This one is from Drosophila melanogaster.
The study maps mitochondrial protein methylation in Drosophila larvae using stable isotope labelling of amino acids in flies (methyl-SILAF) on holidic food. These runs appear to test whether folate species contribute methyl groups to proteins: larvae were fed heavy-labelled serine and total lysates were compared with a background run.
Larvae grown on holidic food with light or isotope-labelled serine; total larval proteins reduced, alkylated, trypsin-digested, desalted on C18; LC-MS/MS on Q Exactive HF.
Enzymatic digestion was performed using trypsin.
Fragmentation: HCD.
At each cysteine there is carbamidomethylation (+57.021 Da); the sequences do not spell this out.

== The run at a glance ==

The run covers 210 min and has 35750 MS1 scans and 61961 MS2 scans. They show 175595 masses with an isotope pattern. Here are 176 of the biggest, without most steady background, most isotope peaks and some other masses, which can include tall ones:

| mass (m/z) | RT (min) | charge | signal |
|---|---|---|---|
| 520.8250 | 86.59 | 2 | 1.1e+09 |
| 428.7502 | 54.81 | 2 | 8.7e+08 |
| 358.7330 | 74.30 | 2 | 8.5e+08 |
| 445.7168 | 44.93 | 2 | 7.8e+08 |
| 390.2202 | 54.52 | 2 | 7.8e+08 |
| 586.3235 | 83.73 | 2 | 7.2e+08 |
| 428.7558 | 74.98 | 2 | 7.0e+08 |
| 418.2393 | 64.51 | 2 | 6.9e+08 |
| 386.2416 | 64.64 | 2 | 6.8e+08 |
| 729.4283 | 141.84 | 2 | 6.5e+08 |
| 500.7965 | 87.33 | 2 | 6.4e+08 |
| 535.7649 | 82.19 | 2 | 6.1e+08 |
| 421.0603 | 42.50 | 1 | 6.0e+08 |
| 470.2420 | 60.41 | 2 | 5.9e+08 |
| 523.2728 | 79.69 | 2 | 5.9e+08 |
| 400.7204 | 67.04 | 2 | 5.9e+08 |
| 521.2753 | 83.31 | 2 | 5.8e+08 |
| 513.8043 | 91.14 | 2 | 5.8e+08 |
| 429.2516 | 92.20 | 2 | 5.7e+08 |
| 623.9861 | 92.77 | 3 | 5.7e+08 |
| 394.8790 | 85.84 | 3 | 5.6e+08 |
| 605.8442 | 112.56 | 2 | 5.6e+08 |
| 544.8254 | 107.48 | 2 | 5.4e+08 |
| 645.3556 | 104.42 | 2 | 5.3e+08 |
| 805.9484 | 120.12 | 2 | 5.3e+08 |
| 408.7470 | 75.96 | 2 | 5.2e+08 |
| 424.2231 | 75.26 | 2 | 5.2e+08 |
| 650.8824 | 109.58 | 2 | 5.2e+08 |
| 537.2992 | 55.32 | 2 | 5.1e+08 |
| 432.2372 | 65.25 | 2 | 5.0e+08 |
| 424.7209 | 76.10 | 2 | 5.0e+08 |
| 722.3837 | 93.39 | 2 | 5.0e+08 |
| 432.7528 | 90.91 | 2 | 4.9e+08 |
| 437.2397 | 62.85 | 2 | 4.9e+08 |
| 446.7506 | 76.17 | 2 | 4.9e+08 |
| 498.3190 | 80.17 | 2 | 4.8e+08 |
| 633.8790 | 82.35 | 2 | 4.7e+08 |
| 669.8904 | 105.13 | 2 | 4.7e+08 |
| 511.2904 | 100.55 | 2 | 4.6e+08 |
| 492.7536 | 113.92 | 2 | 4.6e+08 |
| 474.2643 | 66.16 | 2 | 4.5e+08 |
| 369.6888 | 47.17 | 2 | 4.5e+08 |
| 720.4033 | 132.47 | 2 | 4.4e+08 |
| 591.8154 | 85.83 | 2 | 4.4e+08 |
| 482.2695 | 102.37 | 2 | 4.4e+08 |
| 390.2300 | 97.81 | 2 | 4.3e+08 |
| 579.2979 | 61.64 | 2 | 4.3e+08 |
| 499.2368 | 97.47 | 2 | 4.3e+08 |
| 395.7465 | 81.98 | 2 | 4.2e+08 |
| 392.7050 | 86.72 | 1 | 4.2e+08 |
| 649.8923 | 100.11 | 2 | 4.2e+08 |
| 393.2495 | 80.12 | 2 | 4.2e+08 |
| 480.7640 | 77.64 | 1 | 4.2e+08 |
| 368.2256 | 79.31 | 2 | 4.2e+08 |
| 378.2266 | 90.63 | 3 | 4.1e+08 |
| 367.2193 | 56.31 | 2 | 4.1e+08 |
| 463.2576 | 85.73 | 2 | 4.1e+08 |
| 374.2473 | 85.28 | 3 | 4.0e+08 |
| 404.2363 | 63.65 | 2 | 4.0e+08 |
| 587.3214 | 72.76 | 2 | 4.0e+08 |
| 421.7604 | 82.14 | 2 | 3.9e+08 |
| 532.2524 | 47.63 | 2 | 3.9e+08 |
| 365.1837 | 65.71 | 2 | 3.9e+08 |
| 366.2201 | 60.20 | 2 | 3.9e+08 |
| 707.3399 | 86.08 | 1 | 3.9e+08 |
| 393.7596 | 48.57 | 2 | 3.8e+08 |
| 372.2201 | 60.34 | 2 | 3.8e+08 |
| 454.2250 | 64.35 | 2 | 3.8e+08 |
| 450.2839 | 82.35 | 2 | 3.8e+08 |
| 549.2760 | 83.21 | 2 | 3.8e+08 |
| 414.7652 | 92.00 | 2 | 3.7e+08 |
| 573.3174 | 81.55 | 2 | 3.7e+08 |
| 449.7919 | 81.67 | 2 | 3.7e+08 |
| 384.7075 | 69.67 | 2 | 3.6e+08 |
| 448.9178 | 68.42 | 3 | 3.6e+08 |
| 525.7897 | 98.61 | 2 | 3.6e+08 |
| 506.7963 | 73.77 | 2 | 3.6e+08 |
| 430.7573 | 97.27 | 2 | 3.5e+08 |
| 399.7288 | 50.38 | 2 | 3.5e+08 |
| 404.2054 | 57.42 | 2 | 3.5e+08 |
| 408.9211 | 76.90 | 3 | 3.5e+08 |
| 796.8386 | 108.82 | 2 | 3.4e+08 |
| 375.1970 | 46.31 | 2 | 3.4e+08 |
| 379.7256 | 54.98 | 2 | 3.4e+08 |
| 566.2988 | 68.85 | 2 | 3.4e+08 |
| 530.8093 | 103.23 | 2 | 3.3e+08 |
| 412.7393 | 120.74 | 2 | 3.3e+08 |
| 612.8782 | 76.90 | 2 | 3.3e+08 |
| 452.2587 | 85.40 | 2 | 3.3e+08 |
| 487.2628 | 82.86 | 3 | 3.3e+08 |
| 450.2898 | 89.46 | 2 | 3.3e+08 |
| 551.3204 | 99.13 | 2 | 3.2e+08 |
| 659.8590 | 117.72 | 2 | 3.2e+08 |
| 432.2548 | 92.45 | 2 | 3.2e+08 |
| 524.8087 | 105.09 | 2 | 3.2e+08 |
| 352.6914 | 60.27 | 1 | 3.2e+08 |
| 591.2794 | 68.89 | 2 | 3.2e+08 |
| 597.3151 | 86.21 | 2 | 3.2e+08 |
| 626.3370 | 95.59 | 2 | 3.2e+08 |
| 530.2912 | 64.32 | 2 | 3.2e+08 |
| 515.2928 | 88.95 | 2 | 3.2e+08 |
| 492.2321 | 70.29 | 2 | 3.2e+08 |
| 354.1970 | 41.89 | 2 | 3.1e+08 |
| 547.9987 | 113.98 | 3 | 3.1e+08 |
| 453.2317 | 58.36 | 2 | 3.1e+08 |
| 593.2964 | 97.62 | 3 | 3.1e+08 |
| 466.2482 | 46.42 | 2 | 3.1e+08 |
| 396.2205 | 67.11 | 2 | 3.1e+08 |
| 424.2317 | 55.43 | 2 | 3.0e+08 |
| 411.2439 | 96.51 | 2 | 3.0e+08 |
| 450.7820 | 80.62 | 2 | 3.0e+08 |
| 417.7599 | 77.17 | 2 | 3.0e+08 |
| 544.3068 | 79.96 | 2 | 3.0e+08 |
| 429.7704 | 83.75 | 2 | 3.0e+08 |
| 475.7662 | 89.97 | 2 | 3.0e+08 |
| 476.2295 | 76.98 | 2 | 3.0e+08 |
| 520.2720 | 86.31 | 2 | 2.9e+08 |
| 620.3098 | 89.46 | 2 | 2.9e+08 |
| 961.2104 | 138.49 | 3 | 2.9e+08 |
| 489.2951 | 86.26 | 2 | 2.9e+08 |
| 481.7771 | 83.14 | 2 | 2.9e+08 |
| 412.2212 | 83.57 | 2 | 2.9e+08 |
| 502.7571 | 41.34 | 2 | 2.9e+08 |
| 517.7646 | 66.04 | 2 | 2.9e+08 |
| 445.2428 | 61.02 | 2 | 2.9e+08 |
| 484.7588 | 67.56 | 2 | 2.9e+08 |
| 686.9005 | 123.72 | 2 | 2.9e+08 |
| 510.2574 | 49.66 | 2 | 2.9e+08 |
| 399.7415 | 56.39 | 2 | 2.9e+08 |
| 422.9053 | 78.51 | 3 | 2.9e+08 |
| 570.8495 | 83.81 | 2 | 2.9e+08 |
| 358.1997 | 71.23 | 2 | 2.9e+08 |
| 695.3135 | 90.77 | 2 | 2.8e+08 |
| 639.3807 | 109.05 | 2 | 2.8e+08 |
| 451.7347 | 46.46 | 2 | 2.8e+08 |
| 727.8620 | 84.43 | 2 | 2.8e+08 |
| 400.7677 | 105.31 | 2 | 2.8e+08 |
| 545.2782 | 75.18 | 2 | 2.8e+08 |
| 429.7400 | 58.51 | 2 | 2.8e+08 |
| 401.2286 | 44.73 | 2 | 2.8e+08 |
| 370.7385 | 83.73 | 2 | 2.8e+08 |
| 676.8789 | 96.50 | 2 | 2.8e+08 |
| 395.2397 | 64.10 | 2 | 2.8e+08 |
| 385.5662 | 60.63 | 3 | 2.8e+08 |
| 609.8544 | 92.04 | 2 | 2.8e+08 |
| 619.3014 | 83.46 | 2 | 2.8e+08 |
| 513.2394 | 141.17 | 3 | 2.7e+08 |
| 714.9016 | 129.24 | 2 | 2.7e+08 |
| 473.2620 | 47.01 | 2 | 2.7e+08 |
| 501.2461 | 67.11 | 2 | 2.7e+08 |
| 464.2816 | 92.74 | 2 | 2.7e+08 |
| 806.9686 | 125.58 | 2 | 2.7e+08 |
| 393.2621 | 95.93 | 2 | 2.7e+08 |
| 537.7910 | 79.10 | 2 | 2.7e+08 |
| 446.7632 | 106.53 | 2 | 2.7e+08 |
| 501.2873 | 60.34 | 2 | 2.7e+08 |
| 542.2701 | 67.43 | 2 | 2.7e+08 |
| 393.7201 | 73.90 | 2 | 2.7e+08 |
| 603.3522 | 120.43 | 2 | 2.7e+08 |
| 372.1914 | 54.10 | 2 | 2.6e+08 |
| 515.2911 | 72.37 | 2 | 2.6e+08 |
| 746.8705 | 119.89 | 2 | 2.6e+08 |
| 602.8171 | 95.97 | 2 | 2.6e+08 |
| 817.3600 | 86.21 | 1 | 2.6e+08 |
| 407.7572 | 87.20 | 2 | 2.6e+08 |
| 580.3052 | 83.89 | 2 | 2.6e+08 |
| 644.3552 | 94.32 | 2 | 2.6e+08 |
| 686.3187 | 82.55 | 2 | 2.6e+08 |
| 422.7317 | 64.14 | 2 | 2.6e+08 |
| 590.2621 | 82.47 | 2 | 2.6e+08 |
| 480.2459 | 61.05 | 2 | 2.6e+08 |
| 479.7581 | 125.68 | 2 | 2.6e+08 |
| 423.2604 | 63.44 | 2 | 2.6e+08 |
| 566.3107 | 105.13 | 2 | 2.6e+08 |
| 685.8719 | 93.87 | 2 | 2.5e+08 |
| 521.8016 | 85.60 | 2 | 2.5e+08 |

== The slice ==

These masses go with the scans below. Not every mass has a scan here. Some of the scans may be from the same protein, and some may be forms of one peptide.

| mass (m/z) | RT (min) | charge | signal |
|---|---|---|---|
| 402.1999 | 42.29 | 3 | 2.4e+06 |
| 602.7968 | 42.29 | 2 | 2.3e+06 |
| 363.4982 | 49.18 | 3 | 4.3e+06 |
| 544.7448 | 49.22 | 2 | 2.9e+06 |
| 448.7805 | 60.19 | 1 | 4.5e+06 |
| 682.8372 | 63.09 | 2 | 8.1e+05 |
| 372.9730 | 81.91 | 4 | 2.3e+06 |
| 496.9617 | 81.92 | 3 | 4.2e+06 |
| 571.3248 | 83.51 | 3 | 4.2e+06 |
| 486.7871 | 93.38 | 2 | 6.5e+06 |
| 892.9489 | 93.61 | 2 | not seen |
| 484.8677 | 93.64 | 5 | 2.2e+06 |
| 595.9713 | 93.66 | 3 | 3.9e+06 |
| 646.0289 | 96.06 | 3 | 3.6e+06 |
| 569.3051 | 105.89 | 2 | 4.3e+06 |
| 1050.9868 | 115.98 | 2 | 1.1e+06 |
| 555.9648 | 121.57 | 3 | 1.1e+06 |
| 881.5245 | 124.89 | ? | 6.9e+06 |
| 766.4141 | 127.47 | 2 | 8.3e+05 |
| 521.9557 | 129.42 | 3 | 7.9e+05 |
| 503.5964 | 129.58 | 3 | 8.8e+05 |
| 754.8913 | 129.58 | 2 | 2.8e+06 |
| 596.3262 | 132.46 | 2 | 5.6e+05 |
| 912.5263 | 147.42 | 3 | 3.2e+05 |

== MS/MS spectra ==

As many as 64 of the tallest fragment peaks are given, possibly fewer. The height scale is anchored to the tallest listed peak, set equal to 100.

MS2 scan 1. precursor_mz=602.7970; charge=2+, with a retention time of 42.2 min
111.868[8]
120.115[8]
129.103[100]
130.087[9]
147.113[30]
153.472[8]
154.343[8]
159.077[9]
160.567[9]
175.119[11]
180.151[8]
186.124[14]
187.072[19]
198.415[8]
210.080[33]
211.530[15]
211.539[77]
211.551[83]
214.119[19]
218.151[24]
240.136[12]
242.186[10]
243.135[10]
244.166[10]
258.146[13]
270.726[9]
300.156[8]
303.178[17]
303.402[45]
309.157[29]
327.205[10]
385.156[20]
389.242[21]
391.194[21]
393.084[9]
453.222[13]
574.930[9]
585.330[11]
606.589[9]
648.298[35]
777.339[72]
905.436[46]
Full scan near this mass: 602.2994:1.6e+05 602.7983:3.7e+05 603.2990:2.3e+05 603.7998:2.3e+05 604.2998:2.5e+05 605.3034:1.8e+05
Candidate: DAIKESEEQR (secure)
Source protein: GH15104p1 (Dmel\CG42307, B7Z0C9)
Ion assignments: y6 (777.34), y7 (905.44), y5 (648.30), b2 (187.07), y2 (303.18), y7^2 (453.22), y1 (175.12), a2 (159.08), b3 (300.16)

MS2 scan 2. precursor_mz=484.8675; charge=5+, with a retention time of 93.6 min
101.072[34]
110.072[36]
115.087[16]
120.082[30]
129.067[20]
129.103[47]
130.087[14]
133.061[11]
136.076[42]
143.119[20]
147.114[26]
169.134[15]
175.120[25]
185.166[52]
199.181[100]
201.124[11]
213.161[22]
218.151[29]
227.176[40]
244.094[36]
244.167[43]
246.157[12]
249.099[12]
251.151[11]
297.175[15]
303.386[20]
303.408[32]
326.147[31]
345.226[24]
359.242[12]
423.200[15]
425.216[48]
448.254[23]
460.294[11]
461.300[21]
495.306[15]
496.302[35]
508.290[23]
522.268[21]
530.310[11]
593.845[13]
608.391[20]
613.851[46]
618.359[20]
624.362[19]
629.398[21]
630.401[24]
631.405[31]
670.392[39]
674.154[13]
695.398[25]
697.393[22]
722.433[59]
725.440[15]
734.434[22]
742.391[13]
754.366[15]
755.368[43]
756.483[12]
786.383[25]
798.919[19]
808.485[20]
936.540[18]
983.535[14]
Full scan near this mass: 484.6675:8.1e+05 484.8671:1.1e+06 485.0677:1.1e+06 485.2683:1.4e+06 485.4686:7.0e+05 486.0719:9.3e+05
Candidate: STHVPVGADQIQHIQLAQHLAR at M+1 (secure)
Source protein: Tryptophan--tRNA ligase, mitochondrial (TrpRS-m, Q9VVL8)
Ion assignments: b4 (425.22), immonium H (110.07), internal-GAD (244.09), y4 (496.30), immonium Q (101.07), b3 (326.15), y6 (695.40), y1 (175.12), b5 (522.27), y7 (808.49), y5 (624.36), y8 (936.54), b14^2 (742.39), y10^2 (593.85), y2 (246.16), y3 (359.24)

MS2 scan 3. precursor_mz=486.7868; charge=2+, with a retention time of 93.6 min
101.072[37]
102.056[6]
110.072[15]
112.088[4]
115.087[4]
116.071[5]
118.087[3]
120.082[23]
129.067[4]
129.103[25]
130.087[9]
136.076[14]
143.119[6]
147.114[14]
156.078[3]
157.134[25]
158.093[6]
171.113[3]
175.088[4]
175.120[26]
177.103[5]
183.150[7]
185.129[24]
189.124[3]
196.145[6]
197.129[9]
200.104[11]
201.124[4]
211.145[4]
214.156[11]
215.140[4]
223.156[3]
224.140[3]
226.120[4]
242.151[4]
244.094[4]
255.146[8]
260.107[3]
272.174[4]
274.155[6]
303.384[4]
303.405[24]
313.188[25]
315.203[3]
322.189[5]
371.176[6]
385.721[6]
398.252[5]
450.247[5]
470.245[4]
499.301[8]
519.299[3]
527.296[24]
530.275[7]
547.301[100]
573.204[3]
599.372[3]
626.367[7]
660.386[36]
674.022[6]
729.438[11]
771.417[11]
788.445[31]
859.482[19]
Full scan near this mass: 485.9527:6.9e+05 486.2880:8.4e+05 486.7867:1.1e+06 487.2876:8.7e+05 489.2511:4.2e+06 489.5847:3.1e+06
Candidate: LAQLPQFR (secure)
Source protein: Tryptophan--tRNA ligase, mitochondrial (TrpRS-m, Q9VVL8)
Ion assignments: y4 (547.30), immonium Q (101.07), y5 (660.39), y6 (788.45), y1 (175.12), a2 (157.13), b3 (313.19), b2 (185.13), immonium F (120.08), y7 (859.48), internal-QL-28 (214.16), y6-17 (771.42), internal-AQ (200.10), y4-17 (530.28), internal-LP-28 (183.15), y1-17 (158.09), y4^2 (274.16), y2 (322.19), y3 (450.25), immonium R-17 (112.09), internal-PQ (226.12), internal-QL (242.15), internal-LP (211.15)

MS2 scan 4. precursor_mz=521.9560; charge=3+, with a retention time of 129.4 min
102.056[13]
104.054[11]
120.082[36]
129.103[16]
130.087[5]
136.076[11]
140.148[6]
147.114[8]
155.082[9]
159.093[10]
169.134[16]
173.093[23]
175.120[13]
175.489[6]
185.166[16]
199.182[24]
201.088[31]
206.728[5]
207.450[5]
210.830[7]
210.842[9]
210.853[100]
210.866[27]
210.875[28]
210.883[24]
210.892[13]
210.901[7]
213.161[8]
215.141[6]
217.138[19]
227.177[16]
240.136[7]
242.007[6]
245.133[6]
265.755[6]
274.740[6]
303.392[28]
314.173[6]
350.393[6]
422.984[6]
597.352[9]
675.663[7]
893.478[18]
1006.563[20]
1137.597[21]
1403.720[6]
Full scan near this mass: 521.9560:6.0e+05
Candidate: AELLMLGDFGLEKK (probable)
Source protein: Low molecular weight phosphotyrosine protein phosphatase 1 (primo-1, P82890)
Ion assignments: immonium F (120.08), b2 (201.09), a2 (173.09), y10 (1137.60), y9 (1006.56), y8 (893.48), y1-18 (129.10), immonium E (102.06), immonium M (104.05), y1 (147.11), b3 (314.17), y1-17 (130.09)

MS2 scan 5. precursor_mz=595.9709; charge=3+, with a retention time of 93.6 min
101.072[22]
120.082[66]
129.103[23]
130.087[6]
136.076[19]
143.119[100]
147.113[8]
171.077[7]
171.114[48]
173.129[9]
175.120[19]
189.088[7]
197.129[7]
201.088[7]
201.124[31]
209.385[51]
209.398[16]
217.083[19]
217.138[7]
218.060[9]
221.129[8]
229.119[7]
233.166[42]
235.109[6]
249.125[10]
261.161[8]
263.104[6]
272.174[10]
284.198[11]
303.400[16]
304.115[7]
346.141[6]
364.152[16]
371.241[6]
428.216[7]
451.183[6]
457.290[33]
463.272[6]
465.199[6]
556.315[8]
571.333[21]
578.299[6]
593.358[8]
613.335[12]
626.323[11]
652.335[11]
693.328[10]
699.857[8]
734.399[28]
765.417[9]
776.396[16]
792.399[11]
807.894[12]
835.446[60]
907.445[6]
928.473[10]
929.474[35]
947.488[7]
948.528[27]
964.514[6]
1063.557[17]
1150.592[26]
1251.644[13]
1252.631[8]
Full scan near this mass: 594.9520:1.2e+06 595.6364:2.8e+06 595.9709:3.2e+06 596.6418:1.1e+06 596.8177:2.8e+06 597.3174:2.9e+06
Candidate: AVTDFTSDITYNPGKR at M+1 (secure)
Source protein: Tryptophan--tRNA ligase, mitochondrial (TrpRS-m, Q9VVL8)
Ion assignments: a2 (143.12), immonium F (120.08), y7 (835.45), b2 (171.11), y4 (457.29), internal-VT (201.12), y6 (734.40), y8 (948.53), y10 (1150.59), y5 (571.33), y1 (175.12), immonium Y (136.08), internal-TD (217.08), y9 (1063.56), internal-TDF (364.15), y11 (1251.64), y14^2 (807.89), y11^2 (626.32), internal-FT (249.13), internal-VT-28 (173.13), y12^2 (699.86), internal-FT-28 (221.13), internal-TS-18 (171.08), internal-TSD (304.12), internal-TS (189.09), internal-DI (229.12), internal-TDFT (465.20), internal-TDF-18 (346.14), internal-DF (263.10), internal-DF-28 (235.11), internal-DFTS (451.18)

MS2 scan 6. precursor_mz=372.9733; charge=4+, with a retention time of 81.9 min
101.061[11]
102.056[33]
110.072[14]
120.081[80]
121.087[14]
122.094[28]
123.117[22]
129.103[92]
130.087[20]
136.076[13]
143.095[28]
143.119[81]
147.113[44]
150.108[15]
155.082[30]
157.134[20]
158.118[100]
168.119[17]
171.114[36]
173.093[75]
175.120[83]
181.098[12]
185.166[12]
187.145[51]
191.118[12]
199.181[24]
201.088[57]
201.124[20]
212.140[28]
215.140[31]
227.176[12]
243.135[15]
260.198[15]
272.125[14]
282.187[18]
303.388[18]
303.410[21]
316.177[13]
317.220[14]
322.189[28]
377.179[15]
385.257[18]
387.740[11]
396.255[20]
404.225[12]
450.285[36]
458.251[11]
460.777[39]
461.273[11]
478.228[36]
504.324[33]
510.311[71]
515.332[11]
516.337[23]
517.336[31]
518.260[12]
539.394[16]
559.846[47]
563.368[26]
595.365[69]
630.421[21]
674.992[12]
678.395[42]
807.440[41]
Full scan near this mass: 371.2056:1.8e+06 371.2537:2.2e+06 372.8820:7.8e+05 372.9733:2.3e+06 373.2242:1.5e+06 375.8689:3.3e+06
Candidate: VAEAVVEHLRPIR (secure)
Source protein: Tryptophan--tRNA ligase, mitochondrial (TrpRS-m, Q9VVL8)
Ion assignments: y1 (175.12), a2 (143.12), y8^2 (510.31), y10^2 (595.37), y9^2 (559.85), y7^2 (460.78), b2 (171.11), immonium E (102.06), y6^2 (396.26), y3 (385.26), internal-AEA (272.13), immonium H (110.07), y6-17^2 (387.74)

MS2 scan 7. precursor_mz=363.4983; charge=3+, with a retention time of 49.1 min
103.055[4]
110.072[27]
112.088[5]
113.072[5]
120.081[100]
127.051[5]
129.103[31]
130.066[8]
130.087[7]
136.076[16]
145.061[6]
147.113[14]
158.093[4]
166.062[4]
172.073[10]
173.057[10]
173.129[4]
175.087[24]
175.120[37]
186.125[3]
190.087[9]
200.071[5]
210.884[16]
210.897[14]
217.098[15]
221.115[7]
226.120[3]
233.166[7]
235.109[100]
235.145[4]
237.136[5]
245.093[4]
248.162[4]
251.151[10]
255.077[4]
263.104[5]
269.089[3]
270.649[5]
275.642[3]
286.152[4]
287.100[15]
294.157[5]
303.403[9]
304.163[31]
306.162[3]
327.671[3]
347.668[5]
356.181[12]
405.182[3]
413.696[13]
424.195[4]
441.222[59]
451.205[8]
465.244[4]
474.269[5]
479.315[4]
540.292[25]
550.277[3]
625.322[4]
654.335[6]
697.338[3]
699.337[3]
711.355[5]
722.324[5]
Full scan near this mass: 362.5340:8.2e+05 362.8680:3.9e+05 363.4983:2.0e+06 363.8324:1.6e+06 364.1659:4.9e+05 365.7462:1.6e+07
Candidate: DFDGNVHER (secure)
Source protein: Tryptophan--tRNA ligase, mitochondrial (TrpRS-m, Q9VVL8)
Ion assignments: a2 (235.11), immonium F (120.08), y3 (441.22), y1 (175.12), y2 (304.16), immonium H (110.07), y4 (540.29), internal-DGN (287.10), y7^2 (413.70), y6^2 (356.18), internal-DG (173.06), internal-GN (172.07), y3^2 (221.12), y5 (654.34), internal-DG-28 (145.06), b2 (263.10), y6-17^2 (347.67), internal-VH (237.14), immonium R-17 (112.09), y6 (711.36), y4^2 (270.65), y1-17 (158.09), y3-17 (424.20), b2-18 (245.09), y2-18 (286.15), y7-17^2 (405.18), y5^2 (327.67)

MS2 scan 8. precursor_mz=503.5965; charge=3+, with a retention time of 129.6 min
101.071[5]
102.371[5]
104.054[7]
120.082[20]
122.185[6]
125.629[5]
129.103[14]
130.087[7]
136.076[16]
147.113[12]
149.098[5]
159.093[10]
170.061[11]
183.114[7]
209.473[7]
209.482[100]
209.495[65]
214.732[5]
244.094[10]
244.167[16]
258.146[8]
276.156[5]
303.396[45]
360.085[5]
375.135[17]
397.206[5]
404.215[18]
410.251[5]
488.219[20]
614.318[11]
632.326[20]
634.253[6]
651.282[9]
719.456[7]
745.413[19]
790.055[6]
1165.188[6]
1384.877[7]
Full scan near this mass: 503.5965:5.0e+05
Candidate: NEMIYLLEVGAEK (secure)
Source protein: Tryptophan--tRNA ligase, mitochondrial (TrpRS-m, Q9VVL8)
Ion assignments: y6 (632.33), b4 (488.22), y7 (745.41), y4 (404.22), b3 (375.14), immonium Y (136.08), y1-18 (129.10), y1 (147.11), y6-18 (614.32), b2 (244.09), b5 (651.28), y2-18 (258.15), immonium M (104.05), y1-17 (130.09), b5-17 (634.25), y2 (276.16)

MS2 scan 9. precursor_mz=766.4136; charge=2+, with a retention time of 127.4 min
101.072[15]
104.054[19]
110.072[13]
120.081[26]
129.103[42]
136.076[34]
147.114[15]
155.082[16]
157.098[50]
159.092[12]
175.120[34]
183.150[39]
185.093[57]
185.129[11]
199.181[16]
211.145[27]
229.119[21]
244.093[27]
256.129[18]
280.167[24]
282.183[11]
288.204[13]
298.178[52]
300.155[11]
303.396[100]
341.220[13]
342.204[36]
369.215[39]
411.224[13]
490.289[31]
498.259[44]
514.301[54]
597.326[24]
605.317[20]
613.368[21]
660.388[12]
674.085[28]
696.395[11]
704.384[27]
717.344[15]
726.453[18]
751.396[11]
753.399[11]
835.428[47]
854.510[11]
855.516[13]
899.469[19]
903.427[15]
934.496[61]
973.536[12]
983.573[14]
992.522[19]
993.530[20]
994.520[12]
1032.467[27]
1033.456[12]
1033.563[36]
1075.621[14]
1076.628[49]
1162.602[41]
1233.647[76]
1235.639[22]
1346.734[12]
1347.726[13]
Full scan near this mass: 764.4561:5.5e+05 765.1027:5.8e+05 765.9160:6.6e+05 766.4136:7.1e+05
Candidate: SPIAEVVMVDTLEK at M+1 (secure)
Source protein: Low molecular weight phosphotyrosine protein phosphatase 1 (primo-1, P82890)
Ion assignments: y11 (1233.65), y8 (934.50), b2 (185.09), b3 (298.18), a2 (157.10), y7 (835.43), b5 (498.26), y1-18 (129.10), y10 (1162.60), b4 (369.22), internal-PI-28 (183.15), y9 (1033.56), y4 (490.29), y6 (704.38), internal-PI (211.15), b3-18 (280.17), b6 (597.33), internal-EV (229.12), y5 (605.32), immonium M (104.05), y1 (147.11), internal-PIAE (411.22), a4 (341.22), y12 13C (1347.73), y12 (1346.73), internal-AEV (300.16), b7 (696.40), internal-IA (185.13), internal-PIA (282.18)

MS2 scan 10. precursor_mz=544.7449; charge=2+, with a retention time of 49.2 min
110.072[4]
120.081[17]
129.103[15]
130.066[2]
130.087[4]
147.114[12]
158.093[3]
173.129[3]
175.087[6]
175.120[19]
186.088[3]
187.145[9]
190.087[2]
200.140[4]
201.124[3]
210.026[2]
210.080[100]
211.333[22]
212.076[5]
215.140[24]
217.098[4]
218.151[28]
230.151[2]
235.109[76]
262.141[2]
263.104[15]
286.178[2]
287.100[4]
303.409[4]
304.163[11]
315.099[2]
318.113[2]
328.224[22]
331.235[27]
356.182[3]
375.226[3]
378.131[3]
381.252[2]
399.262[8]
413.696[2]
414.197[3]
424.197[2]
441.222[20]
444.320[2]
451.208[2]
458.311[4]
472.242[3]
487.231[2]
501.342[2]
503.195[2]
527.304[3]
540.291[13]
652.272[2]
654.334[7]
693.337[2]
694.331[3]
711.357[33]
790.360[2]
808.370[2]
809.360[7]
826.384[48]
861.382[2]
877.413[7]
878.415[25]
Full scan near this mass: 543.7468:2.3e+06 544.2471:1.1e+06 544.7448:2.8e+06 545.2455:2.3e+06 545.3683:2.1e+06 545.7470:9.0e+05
The same neutral mass as scan 7, at another charge and at about the same time. Shared peaks include that scan's y1, y2, y3, y4, y5, y6, y6^2 and y7^2.
Candidate: DFDGNVHER (secure)
Source protein: Tryptophan--tRNA ligase, mitochondrial (TrpRS-m, Q9VVL8)
Ion assignments: a2 (235.11), y7 (826.38), y6 (711.36), y3 (441.22), y1 (175.12), immonium F (120.08), b2 (263.10), y4 (540.29), y2 (304.16), y5 (654.33), y7-17 (809.36), immonium H (110.07), internal-DGN (287.10), y6-17 (694.33), b3 (378.13), y6^2 (356.18), y1-17 (158.09), y8^2 (487.23), y7-18 (808.37), y7^2 (413.70), y3-17 (424.20)

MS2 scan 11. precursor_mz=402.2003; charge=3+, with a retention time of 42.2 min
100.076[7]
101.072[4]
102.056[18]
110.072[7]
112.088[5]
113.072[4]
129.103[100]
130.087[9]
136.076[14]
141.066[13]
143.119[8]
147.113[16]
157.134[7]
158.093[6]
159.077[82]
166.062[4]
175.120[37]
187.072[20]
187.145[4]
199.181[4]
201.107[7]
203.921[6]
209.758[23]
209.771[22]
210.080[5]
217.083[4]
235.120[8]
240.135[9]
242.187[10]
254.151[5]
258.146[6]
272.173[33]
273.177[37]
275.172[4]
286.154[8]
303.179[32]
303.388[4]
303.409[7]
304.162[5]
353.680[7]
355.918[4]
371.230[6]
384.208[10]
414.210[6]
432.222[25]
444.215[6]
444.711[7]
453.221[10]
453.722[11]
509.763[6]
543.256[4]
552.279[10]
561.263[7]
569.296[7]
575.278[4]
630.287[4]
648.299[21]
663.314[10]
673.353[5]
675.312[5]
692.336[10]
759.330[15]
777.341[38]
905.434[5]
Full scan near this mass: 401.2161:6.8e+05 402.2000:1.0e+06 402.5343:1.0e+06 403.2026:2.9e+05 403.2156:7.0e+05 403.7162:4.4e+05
The same neutral mass as scan 1, at another charge and at about the same time. Recurring here: scan 1's b2, y1, y2, y5, y6, y7 and y7^2.
Candidate: DAIKESEEQR (secure)
Source protein: GH15104p1 (Dmel\CG42307, B7Z0C9)
Ion assignments: a2 (159.08), y6 (777.34), y1 (175.12), y2 (303.18), y3 (432.22), y5 (648.30), b2 (187.07), immonium E (102.06), y6-18 (759.33), y7^2 13C (453.72), y7^2 (453.22), y2-17 (286.15), y4 (561.26), y7-17^2 (444.71), y8^2 (509.76), internal-IKE (371.23), y1-17 (158.09), y7-18^2 (444.22), y3-18 (414.21), y7 (905.43), immonium R-17 (112.09), immonium Q (101.07), y4-18 (543.26), y5-18 (630.29)

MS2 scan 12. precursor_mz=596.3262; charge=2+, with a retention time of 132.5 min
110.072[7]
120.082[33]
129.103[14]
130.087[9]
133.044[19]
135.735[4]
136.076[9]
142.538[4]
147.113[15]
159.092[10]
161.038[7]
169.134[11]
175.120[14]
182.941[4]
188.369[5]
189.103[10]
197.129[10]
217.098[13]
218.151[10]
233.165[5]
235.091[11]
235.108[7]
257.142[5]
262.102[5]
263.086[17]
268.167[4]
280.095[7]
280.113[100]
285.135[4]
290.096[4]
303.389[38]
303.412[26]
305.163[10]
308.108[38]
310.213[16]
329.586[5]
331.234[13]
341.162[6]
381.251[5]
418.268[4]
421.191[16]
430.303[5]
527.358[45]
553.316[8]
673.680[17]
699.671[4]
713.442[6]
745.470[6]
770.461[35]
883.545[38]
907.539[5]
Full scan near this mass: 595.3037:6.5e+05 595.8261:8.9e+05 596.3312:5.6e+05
Candidate: CFLGWPVLAK at M+1 (secure)
Source protein: LP16703p (CG7587-RA, D3DMY9)
Ion assignments: a2 (280.11), y5 (527.36), y8 (883.55), b2 (308.11), y7 (770.46), immonium F (120.08), a1 (133.04), b3 (421.19), internal-PVL (310.21), y1 (147.11), y1-18 (129.10), y3 (331.23), internal-PV-28 (169.13), y2 (218.15), internal-PV (197.13), immonium W (159.09), y1-17 (130.09), internal-GWP (341.16), y6 (713.44), internal-PVLA (381.25), y4 (430.30), b2-18 (290.10)

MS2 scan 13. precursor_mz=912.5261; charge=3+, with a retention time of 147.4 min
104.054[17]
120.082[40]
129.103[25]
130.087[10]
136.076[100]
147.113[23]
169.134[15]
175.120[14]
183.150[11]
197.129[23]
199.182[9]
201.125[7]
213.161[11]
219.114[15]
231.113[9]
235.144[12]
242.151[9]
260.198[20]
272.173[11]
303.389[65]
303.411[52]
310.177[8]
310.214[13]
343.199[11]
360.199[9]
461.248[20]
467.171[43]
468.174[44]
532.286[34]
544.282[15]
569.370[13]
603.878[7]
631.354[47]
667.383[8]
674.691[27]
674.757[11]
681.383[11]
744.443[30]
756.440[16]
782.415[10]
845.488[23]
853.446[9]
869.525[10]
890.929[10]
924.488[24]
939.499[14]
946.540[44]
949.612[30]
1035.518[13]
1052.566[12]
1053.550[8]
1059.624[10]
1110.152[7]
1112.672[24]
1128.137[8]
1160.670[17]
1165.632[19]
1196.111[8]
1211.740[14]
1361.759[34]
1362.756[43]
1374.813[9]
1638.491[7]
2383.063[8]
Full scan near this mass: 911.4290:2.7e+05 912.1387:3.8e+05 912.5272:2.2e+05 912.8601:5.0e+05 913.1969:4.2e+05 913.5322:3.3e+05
Candidate: LLKDVPLGLYVYPVLQAADIMLYK (secure)
Source protein: Tryptophan--tRNA ligase, mitochondrial (TrpRS-m, Q9VVL8)
Ion assignments: immonium Y (136.08), y12 13C (1362.76), y12 (1361.76), b9 (949.61), y1-18 (129.10), b10 (1112.67), y8 (924.49), y1 (147.11), y10 (1165.63), immonium M (104.05), b3-18^2 (169.13), b11 (1211.74), internal-VPL (310.21), b5 (569.37), y9-17 (1035.52), y12^2 (681.38), internal-KDV (343.20), y6 (782.42), y1-17 (130.09), b12 (1374.81), y7 (853.45), a2 (199.18), y2 (310.18), y5 (667.38)

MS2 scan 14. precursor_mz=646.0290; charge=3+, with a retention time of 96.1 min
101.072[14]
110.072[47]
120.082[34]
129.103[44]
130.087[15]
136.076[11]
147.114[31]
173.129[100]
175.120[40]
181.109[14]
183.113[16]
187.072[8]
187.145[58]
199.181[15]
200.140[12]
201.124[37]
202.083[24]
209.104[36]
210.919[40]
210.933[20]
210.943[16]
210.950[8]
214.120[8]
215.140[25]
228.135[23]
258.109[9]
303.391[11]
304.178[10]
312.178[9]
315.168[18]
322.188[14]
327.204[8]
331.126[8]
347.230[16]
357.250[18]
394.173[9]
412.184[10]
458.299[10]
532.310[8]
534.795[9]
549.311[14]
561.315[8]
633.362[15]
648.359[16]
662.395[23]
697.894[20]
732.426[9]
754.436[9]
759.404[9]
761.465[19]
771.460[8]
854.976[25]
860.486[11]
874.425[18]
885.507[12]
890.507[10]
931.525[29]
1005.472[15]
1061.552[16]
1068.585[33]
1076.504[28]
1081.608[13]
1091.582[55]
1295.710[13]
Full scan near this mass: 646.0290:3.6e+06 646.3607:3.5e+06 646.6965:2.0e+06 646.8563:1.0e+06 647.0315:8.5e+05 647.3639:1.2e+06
Candidate: AGVSNLVNIHAQVTGQSIK (secure)
Source protein: Tryptophan--tRNA ligase, mitochondrial (TrpRS-m, Q9VVL8)
Ion assignments: immonium H (110.07), y1-18 (129.10), y10 (1068.59), y1 (147.11), y9 (931.53), y16^2 (854.98), b3 (228.14), y13^2 (697.89), b4 (315.17), y3 (347.23), y12^2 (648.36), y1-17 (130.09), y6 (633.36), internal-IHA (322.19), a2 (101.07), y12 (1295.71), a3 (200.14), y8 (860.49), b5-17 (412.18), y14^2 (754.44), y7 (732.43), y10^2 (534.80), internal-NLV (327.20), y5 (532.31)
Likely interfering peptide: TVSNEVIAMTVK (2+, m/z 646.35): b2 (201.12), y5 (549.31), y6 (662.40), y7 (761.47), y8 (890.51), y10 (1091.58)

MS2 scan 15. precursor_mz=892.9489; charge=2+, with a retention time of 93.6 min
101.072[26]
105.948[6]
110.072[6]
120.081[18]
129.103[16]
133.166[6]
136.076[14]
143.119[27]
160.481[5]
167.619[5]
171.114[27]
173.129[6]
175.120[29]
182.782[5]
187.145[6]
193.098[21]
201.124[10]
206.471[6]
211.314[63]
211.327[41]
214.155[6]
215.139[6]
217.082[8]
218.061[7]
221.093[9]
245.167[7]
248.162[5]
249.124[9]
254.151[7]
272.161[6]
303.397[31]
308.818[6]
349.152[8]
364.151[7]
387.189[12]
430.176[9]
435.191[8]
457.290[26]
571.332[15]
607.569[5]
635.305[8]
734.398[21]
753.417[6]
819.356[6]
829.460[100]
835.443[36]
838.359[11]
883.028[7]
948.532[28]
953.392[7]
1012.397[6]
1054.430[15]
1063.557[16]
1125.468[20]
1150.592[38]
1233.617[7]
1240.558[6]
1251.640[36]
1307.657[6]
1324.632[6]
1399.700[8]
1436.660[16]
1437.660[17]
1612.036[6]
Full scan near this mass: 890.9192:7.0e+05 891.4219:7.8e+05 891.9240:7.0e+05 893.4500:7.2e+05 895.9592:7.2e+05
Candidate: AVTDFTSDITYNPGKR (secure)
Source protein: Tryptophan--tRNA ligase, mitochondrial (TrpRS-m, Q9VVL8)
Ion assignments: y10 (1150.59), y7 (835.44), y11 (1251.64), y1 (175.12), y8 (948.53), b2 (171.11), a2 (143.12), y4 (457.29), y6 (734.40), immonium F (120.08), y9 (1063.56), y5 (571.33), immonium Y (136.08), b4 (387.19), b6 (635.31), b3-18 (254.15), y11-18 (1233.62), internal-TDF (364.15), b3 (272.16), b8-18 (819.36)

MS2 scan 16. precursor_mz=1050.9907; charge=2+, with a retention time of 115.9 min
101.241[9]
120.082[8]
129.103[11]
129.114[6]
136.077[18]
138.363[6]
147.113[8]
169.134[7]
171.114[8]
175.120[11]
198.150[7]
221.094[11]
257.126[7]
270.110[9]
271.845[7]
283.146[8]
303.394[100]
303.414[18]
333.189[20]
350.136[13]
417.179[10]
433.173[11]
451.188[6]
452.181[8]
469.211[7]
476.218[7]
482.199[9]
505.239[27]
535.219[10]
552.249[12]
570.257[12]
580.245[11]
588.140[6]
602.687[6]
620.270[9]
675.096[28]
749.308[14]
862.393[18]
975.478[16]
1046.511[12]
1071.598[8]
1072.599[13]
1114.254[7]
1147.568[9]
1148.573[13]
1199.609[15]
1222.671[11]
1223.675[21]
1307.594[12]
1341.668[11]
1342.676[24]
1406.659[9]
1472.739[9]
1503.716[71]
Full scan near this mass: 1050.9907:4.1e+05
Candidate: YGETFPVCTAIIEDGDASR (secure)
Source protein: Tryptophan--tRNA ligase, mitochondrial (TrpRS-m, Q9VVL8)
Ion assignments: y14 (1503.72), y5 (505.24), y3 (333.19), immonium Y (136.08), y8 (862.39), y9 (975.48), y7 (749.31), b3 (350.14), y11 13C (1148.57), y10 (1046.51), y12 (1307.59), y1 (175.12), b4-18 (433.17), b2 (221.09), b5-18 (580.25), y11 (1147.57), y13 (1406.66), y6 (620.27), immonium F (120.08), b4 (451.19), immonium R (129.11)

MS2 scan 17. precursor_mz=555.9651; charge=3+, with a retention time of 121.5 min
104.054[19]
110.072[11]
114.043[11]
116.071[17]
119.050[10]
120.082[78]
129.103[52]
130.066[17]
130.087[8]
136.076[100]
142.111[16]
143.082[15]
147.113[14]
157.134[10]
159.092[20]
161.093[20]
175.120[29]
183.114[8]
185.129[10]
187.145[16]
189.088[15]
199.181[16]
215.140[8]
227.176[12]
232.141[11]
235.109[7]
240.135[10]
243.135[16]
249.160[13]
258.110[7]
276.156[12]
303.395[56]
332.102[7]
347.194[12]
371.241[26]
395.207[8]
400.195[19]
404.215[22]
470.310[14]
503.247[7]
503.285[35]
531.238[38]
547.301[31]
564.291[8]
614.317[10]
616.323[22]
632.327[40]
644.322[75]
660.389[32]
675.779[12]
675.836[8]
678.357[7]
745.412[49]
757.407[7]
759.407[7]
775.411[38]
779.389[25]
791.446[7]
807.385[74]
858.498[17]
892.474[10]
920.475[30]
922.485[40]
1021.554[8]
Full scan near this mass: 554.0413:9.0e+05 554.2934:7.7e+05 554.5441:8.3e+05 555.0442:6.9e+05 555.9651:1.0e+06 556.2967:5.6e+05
Candidate: RNEMIYLLEVGAEK at M+1 (secure)
Source protein: Tryptophan--tRNA ligase, mitochondrial (TrpRS-m, Q9VVL8)
Ion assignments: immonium Y (136.08), b5 (644.32), b6 (807.39), y1-18 (129.10), y7 (745.41), y6 (632.33), b4 (531.24), y5 (503.29), b7 (920.48), a6 (779.39), y4 (404.22), a5 (616.32), b3 (400.20), immonium M (104.05), y8 (858.50), internal-LE (243.14), internal-LL-28 (199.18), y1 (147.11), internal-LL (227.18), y2 (276.16), y3 (347.19), y6-18 (614.32), a7 (892.47), y1-17 (130.09), internal-LE-28 (215.14), y9 (1021.55), internal-GAE (258.11)

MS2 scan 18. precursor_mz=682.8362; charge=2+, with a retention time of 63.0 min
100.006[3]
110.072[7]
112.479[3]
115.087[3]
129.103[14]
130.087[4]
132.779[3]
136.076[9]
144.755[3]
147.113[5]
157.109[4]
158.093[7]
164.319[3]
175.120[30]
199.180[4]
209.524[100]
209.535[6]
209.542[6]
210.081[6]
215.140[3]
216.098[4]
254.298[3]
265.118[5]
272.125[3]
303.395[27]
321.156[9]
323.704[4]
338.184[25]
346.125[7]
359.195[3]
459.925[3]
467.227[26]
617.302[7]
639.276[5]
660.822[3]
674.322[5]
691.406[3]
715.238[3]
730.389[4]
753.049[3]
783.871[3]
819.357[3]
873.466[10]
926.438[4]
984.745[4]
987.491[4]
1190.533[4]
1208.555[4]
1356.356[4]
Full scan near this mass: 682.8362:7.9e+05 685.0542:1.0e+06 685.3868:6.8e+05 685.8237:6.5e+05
Candidate: RTYGTPSYTYR (favoured)
Source protein: GH15104p1 (Dmel\CG42307, B7Z0C9), if the peptide is right
Ion assignments: y1 (175.12), y2 (338.18), y2-17 (321.16), immonium Y (136.08), y1-17 (158.09), p-17^2 (674.32), b10 (1190.53), y1-18 (157.11), y10 (1208.56), b8 (926.44)

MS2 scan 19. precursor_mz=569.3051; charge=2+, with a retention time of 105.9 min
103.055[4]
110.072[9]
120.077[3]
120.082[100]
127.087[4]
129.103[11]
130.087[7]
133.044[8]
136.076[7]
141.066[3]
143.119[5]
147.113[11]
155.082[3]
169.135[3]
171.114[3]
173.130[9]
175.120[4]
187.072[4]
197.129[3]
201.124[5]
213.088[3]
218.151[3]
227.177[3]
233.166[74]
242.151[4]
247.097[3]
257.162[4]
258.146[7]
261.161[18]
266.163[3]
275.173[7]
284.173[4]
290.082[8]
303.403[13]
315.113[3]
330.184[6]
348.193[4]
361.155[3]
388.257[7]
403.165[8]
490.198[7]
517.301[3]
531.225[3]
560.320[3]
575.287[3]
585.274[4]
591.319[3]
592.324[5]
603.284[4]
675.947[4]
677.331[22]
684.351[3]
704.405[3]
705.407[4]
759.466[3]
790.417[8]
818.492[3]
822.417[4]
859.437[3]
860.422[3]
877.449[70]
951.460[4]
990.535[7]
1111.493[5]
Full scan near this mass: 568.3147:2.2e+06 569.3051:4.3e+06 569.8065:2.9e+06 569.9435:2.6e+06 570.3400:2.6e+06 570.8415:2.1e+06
Candidate: FLSLCELQK (secure)
Source protein: LP16703p (CG7587-RA, D3DMY9)
Ion assignments: immonium F (120.08), a2 (233.17), y7 (877.45), y5 (677.33), b2 (261.16), y1-18 (129.10), y1 (147.11), internal-LS-28 (173.13), y6 (790.42), internal-CE (290.08), internal-LCE (403.17), immonium C(cam) (133.04), y3 (388.26), internal-SLCE (490.20), y8 (990.54), y2-17 (258.15), y1-17 (130.09), y2 (275.17), b3-18 (330.18), internal-LS (201.12), b3 (348.19), y2-18 (257.16), internal-LQ (242.15), internal-SLC (361.16), y4 (517.30), y7-18 (859.44), internal-CELQ (531.23), y7-17 (860.42)
Likely interfering peptide: ETLVGPCEFDYLHK (3+, m/z 569.94): y2 (284.17), y4 (560.32), y6 (822.42), y7 (951.46), y8 (1111.49)

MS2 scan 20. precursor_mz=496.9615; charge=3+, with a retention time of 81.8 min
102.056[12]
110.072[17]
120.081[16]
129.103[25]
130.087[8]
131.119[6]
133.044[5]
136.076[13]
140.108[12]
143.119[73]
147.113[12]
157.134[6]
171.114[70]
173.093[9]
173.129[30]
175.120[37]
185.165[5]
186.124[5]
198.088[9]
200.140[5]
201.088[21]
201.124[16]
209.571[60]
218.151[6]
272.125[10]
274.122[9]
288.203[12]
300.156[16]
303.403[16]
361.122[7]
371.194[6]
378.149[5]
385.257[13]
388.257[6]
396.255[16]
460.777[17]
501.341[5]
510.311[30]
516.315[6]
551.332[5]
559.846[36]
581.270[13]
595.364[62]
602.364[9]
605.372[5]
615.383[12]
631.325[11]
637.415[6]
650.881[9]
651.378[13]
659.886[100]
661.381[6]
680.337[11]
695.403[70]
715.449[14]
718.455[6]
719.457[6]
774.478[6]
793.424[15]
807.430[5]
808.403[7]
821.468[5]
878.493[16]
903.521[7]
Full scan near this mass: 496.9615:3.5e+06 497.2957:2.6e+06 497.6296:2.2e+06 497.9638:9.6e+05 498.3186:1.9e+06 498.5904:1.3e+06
Same neutral mass as scan 6, at another charge and at about the same time. Recurring here: that scan's b2, y1, y3, y6^2, y7^2, y8^2, y9^2 and y10^2.
Candidate: VAEAVVEHLRPIR (secure)
Source protein: Tryptophan--tRNA ligase, mitochondrial (TrpRS-m, Q9VVL8)
Ion assignments: y11^2 (659.89), a2 (143.12), b2 (171.11), y12^2 (695.40), y10^2 (595.36), y1 (175.12), y9^2 (559.85), y8^2 (510.31), internal-AE (201.09), immonium H (110.07), y7^2 (460.78), y6^2 (396.26), b3 (300.16), y3 (385.26), y11-17^2 (651.38), y2 (288.20), immonium E (102.06), internal-AEA (272.13), y11-18^2 (650.88), internal-AE-28 (173.09), y7-17 (903.52), y6-17 (774.48), y5-17 (637.42), b4 (371.19), y9-17^2 (551.33)

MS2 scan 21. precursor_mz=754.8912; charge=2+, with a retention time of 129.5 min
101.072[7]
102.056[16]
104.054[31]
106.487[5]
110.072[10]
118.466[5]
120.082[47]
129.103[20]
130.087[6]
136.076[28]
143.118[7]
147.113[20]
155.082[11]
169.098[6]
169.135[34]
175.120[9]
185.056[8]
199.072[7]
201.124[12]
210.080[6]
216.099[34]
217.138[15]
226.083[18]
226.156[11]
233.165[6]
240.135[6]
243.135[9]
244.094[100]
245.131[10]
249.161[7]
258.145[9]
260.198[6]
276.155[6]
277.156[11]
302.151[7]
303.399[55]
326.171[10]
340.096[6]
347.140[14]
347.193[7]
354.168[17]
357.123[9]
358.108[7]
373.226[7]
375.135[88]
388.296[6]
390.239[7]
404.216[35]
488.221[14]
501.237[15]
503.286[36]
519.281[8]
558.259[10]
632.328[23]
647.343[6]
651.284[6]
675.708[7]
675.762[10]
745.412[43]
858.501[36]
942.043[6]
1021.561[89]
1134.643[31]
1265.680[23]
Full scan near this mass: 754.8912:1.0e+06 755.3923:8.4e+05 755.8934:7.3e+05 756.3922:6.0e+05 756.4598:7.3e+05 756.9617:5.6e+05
The same neutral mass as scan 8, in a different charge state and at about the same time. Shared peaks include scan 8's b3, b4, b5, y1, y2, y4, y6 and y7.
Candidate: NEMIYLLEVGAEK (secure)
Source protein: Tryptophan--tRNA ligase, mitochondrial (TrpRS-m, Q9VVL8)
Ion assignments: b2 (244.09), y9 (1021.56), b3 (375.14), y7 (745.41), y5 (503.29), y8 (858.50), y4 (404.22), a2 (216.10), immonium M (104.05), y10 (1134.64), immonium Y (136.08), y6 (632.33), y11 (1265.68), y1-18 (129.10), y1 (147.11), b2-18 (226.08), immonium E (102.06), internal-MI-28 (217.14), a3 (347.14), b4 (488.22), internal-IY (277.16), internal-MI (245.13), internal-LE (243.14), b3-18 (357.12), y2-18 (258.15), internal-YLLE (519.28), b3-17 (358.11), internal-IY-28 (249.16), y3 (347.19), internal-IYL (390.24), b5 (651.28), y1-17 (130.09), y2 (276.16)

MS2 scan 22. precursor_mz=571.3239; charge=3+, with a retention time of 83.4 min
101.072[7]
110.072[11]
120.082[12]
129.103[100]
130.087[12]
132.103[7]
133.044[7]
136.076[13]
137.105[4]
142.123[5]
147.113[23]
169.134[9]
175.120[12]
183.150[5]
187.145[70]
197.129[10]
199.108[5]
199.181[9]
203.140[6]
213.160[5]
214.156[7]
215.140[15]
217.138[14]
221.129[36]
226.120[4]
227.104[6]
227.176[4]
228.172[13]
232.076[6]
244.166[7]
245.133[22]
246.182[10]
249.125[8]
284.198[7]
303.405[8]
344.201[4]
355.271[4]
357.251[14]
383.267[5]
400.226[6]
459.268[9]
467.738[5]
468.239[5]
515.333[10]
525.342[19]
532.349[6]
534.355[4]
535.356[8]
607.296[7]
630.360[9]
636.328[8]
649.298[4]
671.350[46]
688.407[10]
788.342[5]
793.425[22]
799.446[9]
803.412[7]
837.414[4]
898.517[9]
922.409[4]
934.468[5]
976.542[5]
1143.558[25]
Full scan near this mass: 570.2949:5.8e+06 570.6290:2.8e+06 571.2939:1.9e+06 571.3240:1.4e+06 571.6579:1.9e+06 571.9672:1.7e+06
Candidate: TIIIKPENPVEETTK (probable)
Source protein: LP16703p (CG7587-RA, D3DMY9)
Ion assignments: y1-18 (129.10), a2 (187.15), y10 (1143.56), y1 (147.11), b2 (215.14), y1-17 (130.09), b2-18 (197.13), y11^2 (636.33), y7 (803.41), y5 (607.30), internal-IIK (355.27)

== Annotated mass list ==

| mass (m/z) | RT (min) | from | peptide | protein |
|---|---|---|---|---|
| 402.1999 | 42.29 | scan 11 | DAIKESEEQR | GH15104p1 (B7Z0C9) |
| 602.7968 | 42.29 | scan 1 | DAIKESEEQR | GH15104p1 (B7Z0C9) |
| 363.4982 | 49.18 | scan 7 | DFDGNVHER | TrpRS-m |
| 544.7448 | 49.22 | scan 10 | DFDGNVHER | TrpRS-m |
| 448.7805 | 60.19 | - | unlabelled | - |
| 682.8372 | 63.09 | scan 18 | RTYGTPSYTYR (uncertain) | GH15104p1 (B7Z0C9), if the peptide is right |
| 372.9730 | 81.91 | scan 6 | VAEAVVEHLRPIR | TrpRS-m |
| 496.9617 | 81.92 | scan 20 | VAEAVVEHLRPIR | TrpRS-m |
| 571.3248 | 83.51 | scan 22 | TIIIKPENPVEETTK | LP16703p (D3DMY9) |
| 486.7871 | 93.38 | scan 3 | LAQLPQFR | TrpRS-m |
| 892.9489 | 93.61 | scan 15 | AVTDFTSDITYNPGKR | TrpRS-m |
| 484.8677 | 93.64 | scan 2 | STHVPVGADQIQHIQLAQHLAR at M+1 | TrpRS-m |
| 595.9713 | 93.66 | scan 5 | AVTDFTSDITYNPGKR at M+1 | TrpRS-m |
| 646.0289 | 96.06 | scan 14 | AGVSNLVNIHAQVTGQSIK | TrpRS-m |
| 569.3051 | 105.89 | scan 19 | FLSLCELQK | LP16703p (D3DMY9) |
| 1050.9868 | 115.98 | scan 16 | YGETFPVCTAIIEDGDASR | TrpRS-m |
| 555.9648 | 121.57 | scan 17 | RNEMIYLLEVGAEK at M+1 | TrpRS-m |
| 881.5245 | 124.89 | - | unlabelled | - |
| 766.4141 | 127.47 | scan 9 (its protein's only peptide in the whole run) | SPIAEVVMVDTLEK at M+1 | primo-1 (rests on one peptide) |
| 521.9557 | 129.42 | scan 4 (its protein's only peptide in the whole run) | AELLMLGDFGLEKK | primo-1 (rests on one peptide) |
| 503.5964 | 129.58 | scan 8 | NEMIYLLEVGAEK | TrpRS-m |
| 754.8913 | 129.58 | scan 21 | NEMIYLLEVGAEK | TrpRS-m |
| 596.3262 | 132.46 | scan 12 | CFLGWPVLAK at M+1 | LP16703p (D3DMY9) |
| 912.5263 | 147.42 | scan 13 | LLKDVPLGLYVYPVLQAADIMLYK | TrpRS-m |

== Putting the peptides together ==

- Scans 2, 3, 5, 6, 7, 8, 10, 13, 14, 15, 16, 17, 20 and 21: 10 peptides of Tryptophan--tRNA ligase, mitochondrial (TrpRS-m, Q9VVL8). These scans cover residues 181-188, 193-238, 244-262, 300-334, 352-364, 374-387 and 438-446 of its 665 residues.
- Scans 4 and 9: 2 peptides of Low molecular weight phosphotyrosine protein phosphatase 1 (primo-1, P82890). These scans cover residues 16-29 and 105-118 of its 155 residues.
- Scans 12, 19 and 22: 3 peptides of LP16703p (CG7587-RA, D3DMY9). These scans cover residues 24-38, 95-104 and 125-133 of its 148 residues.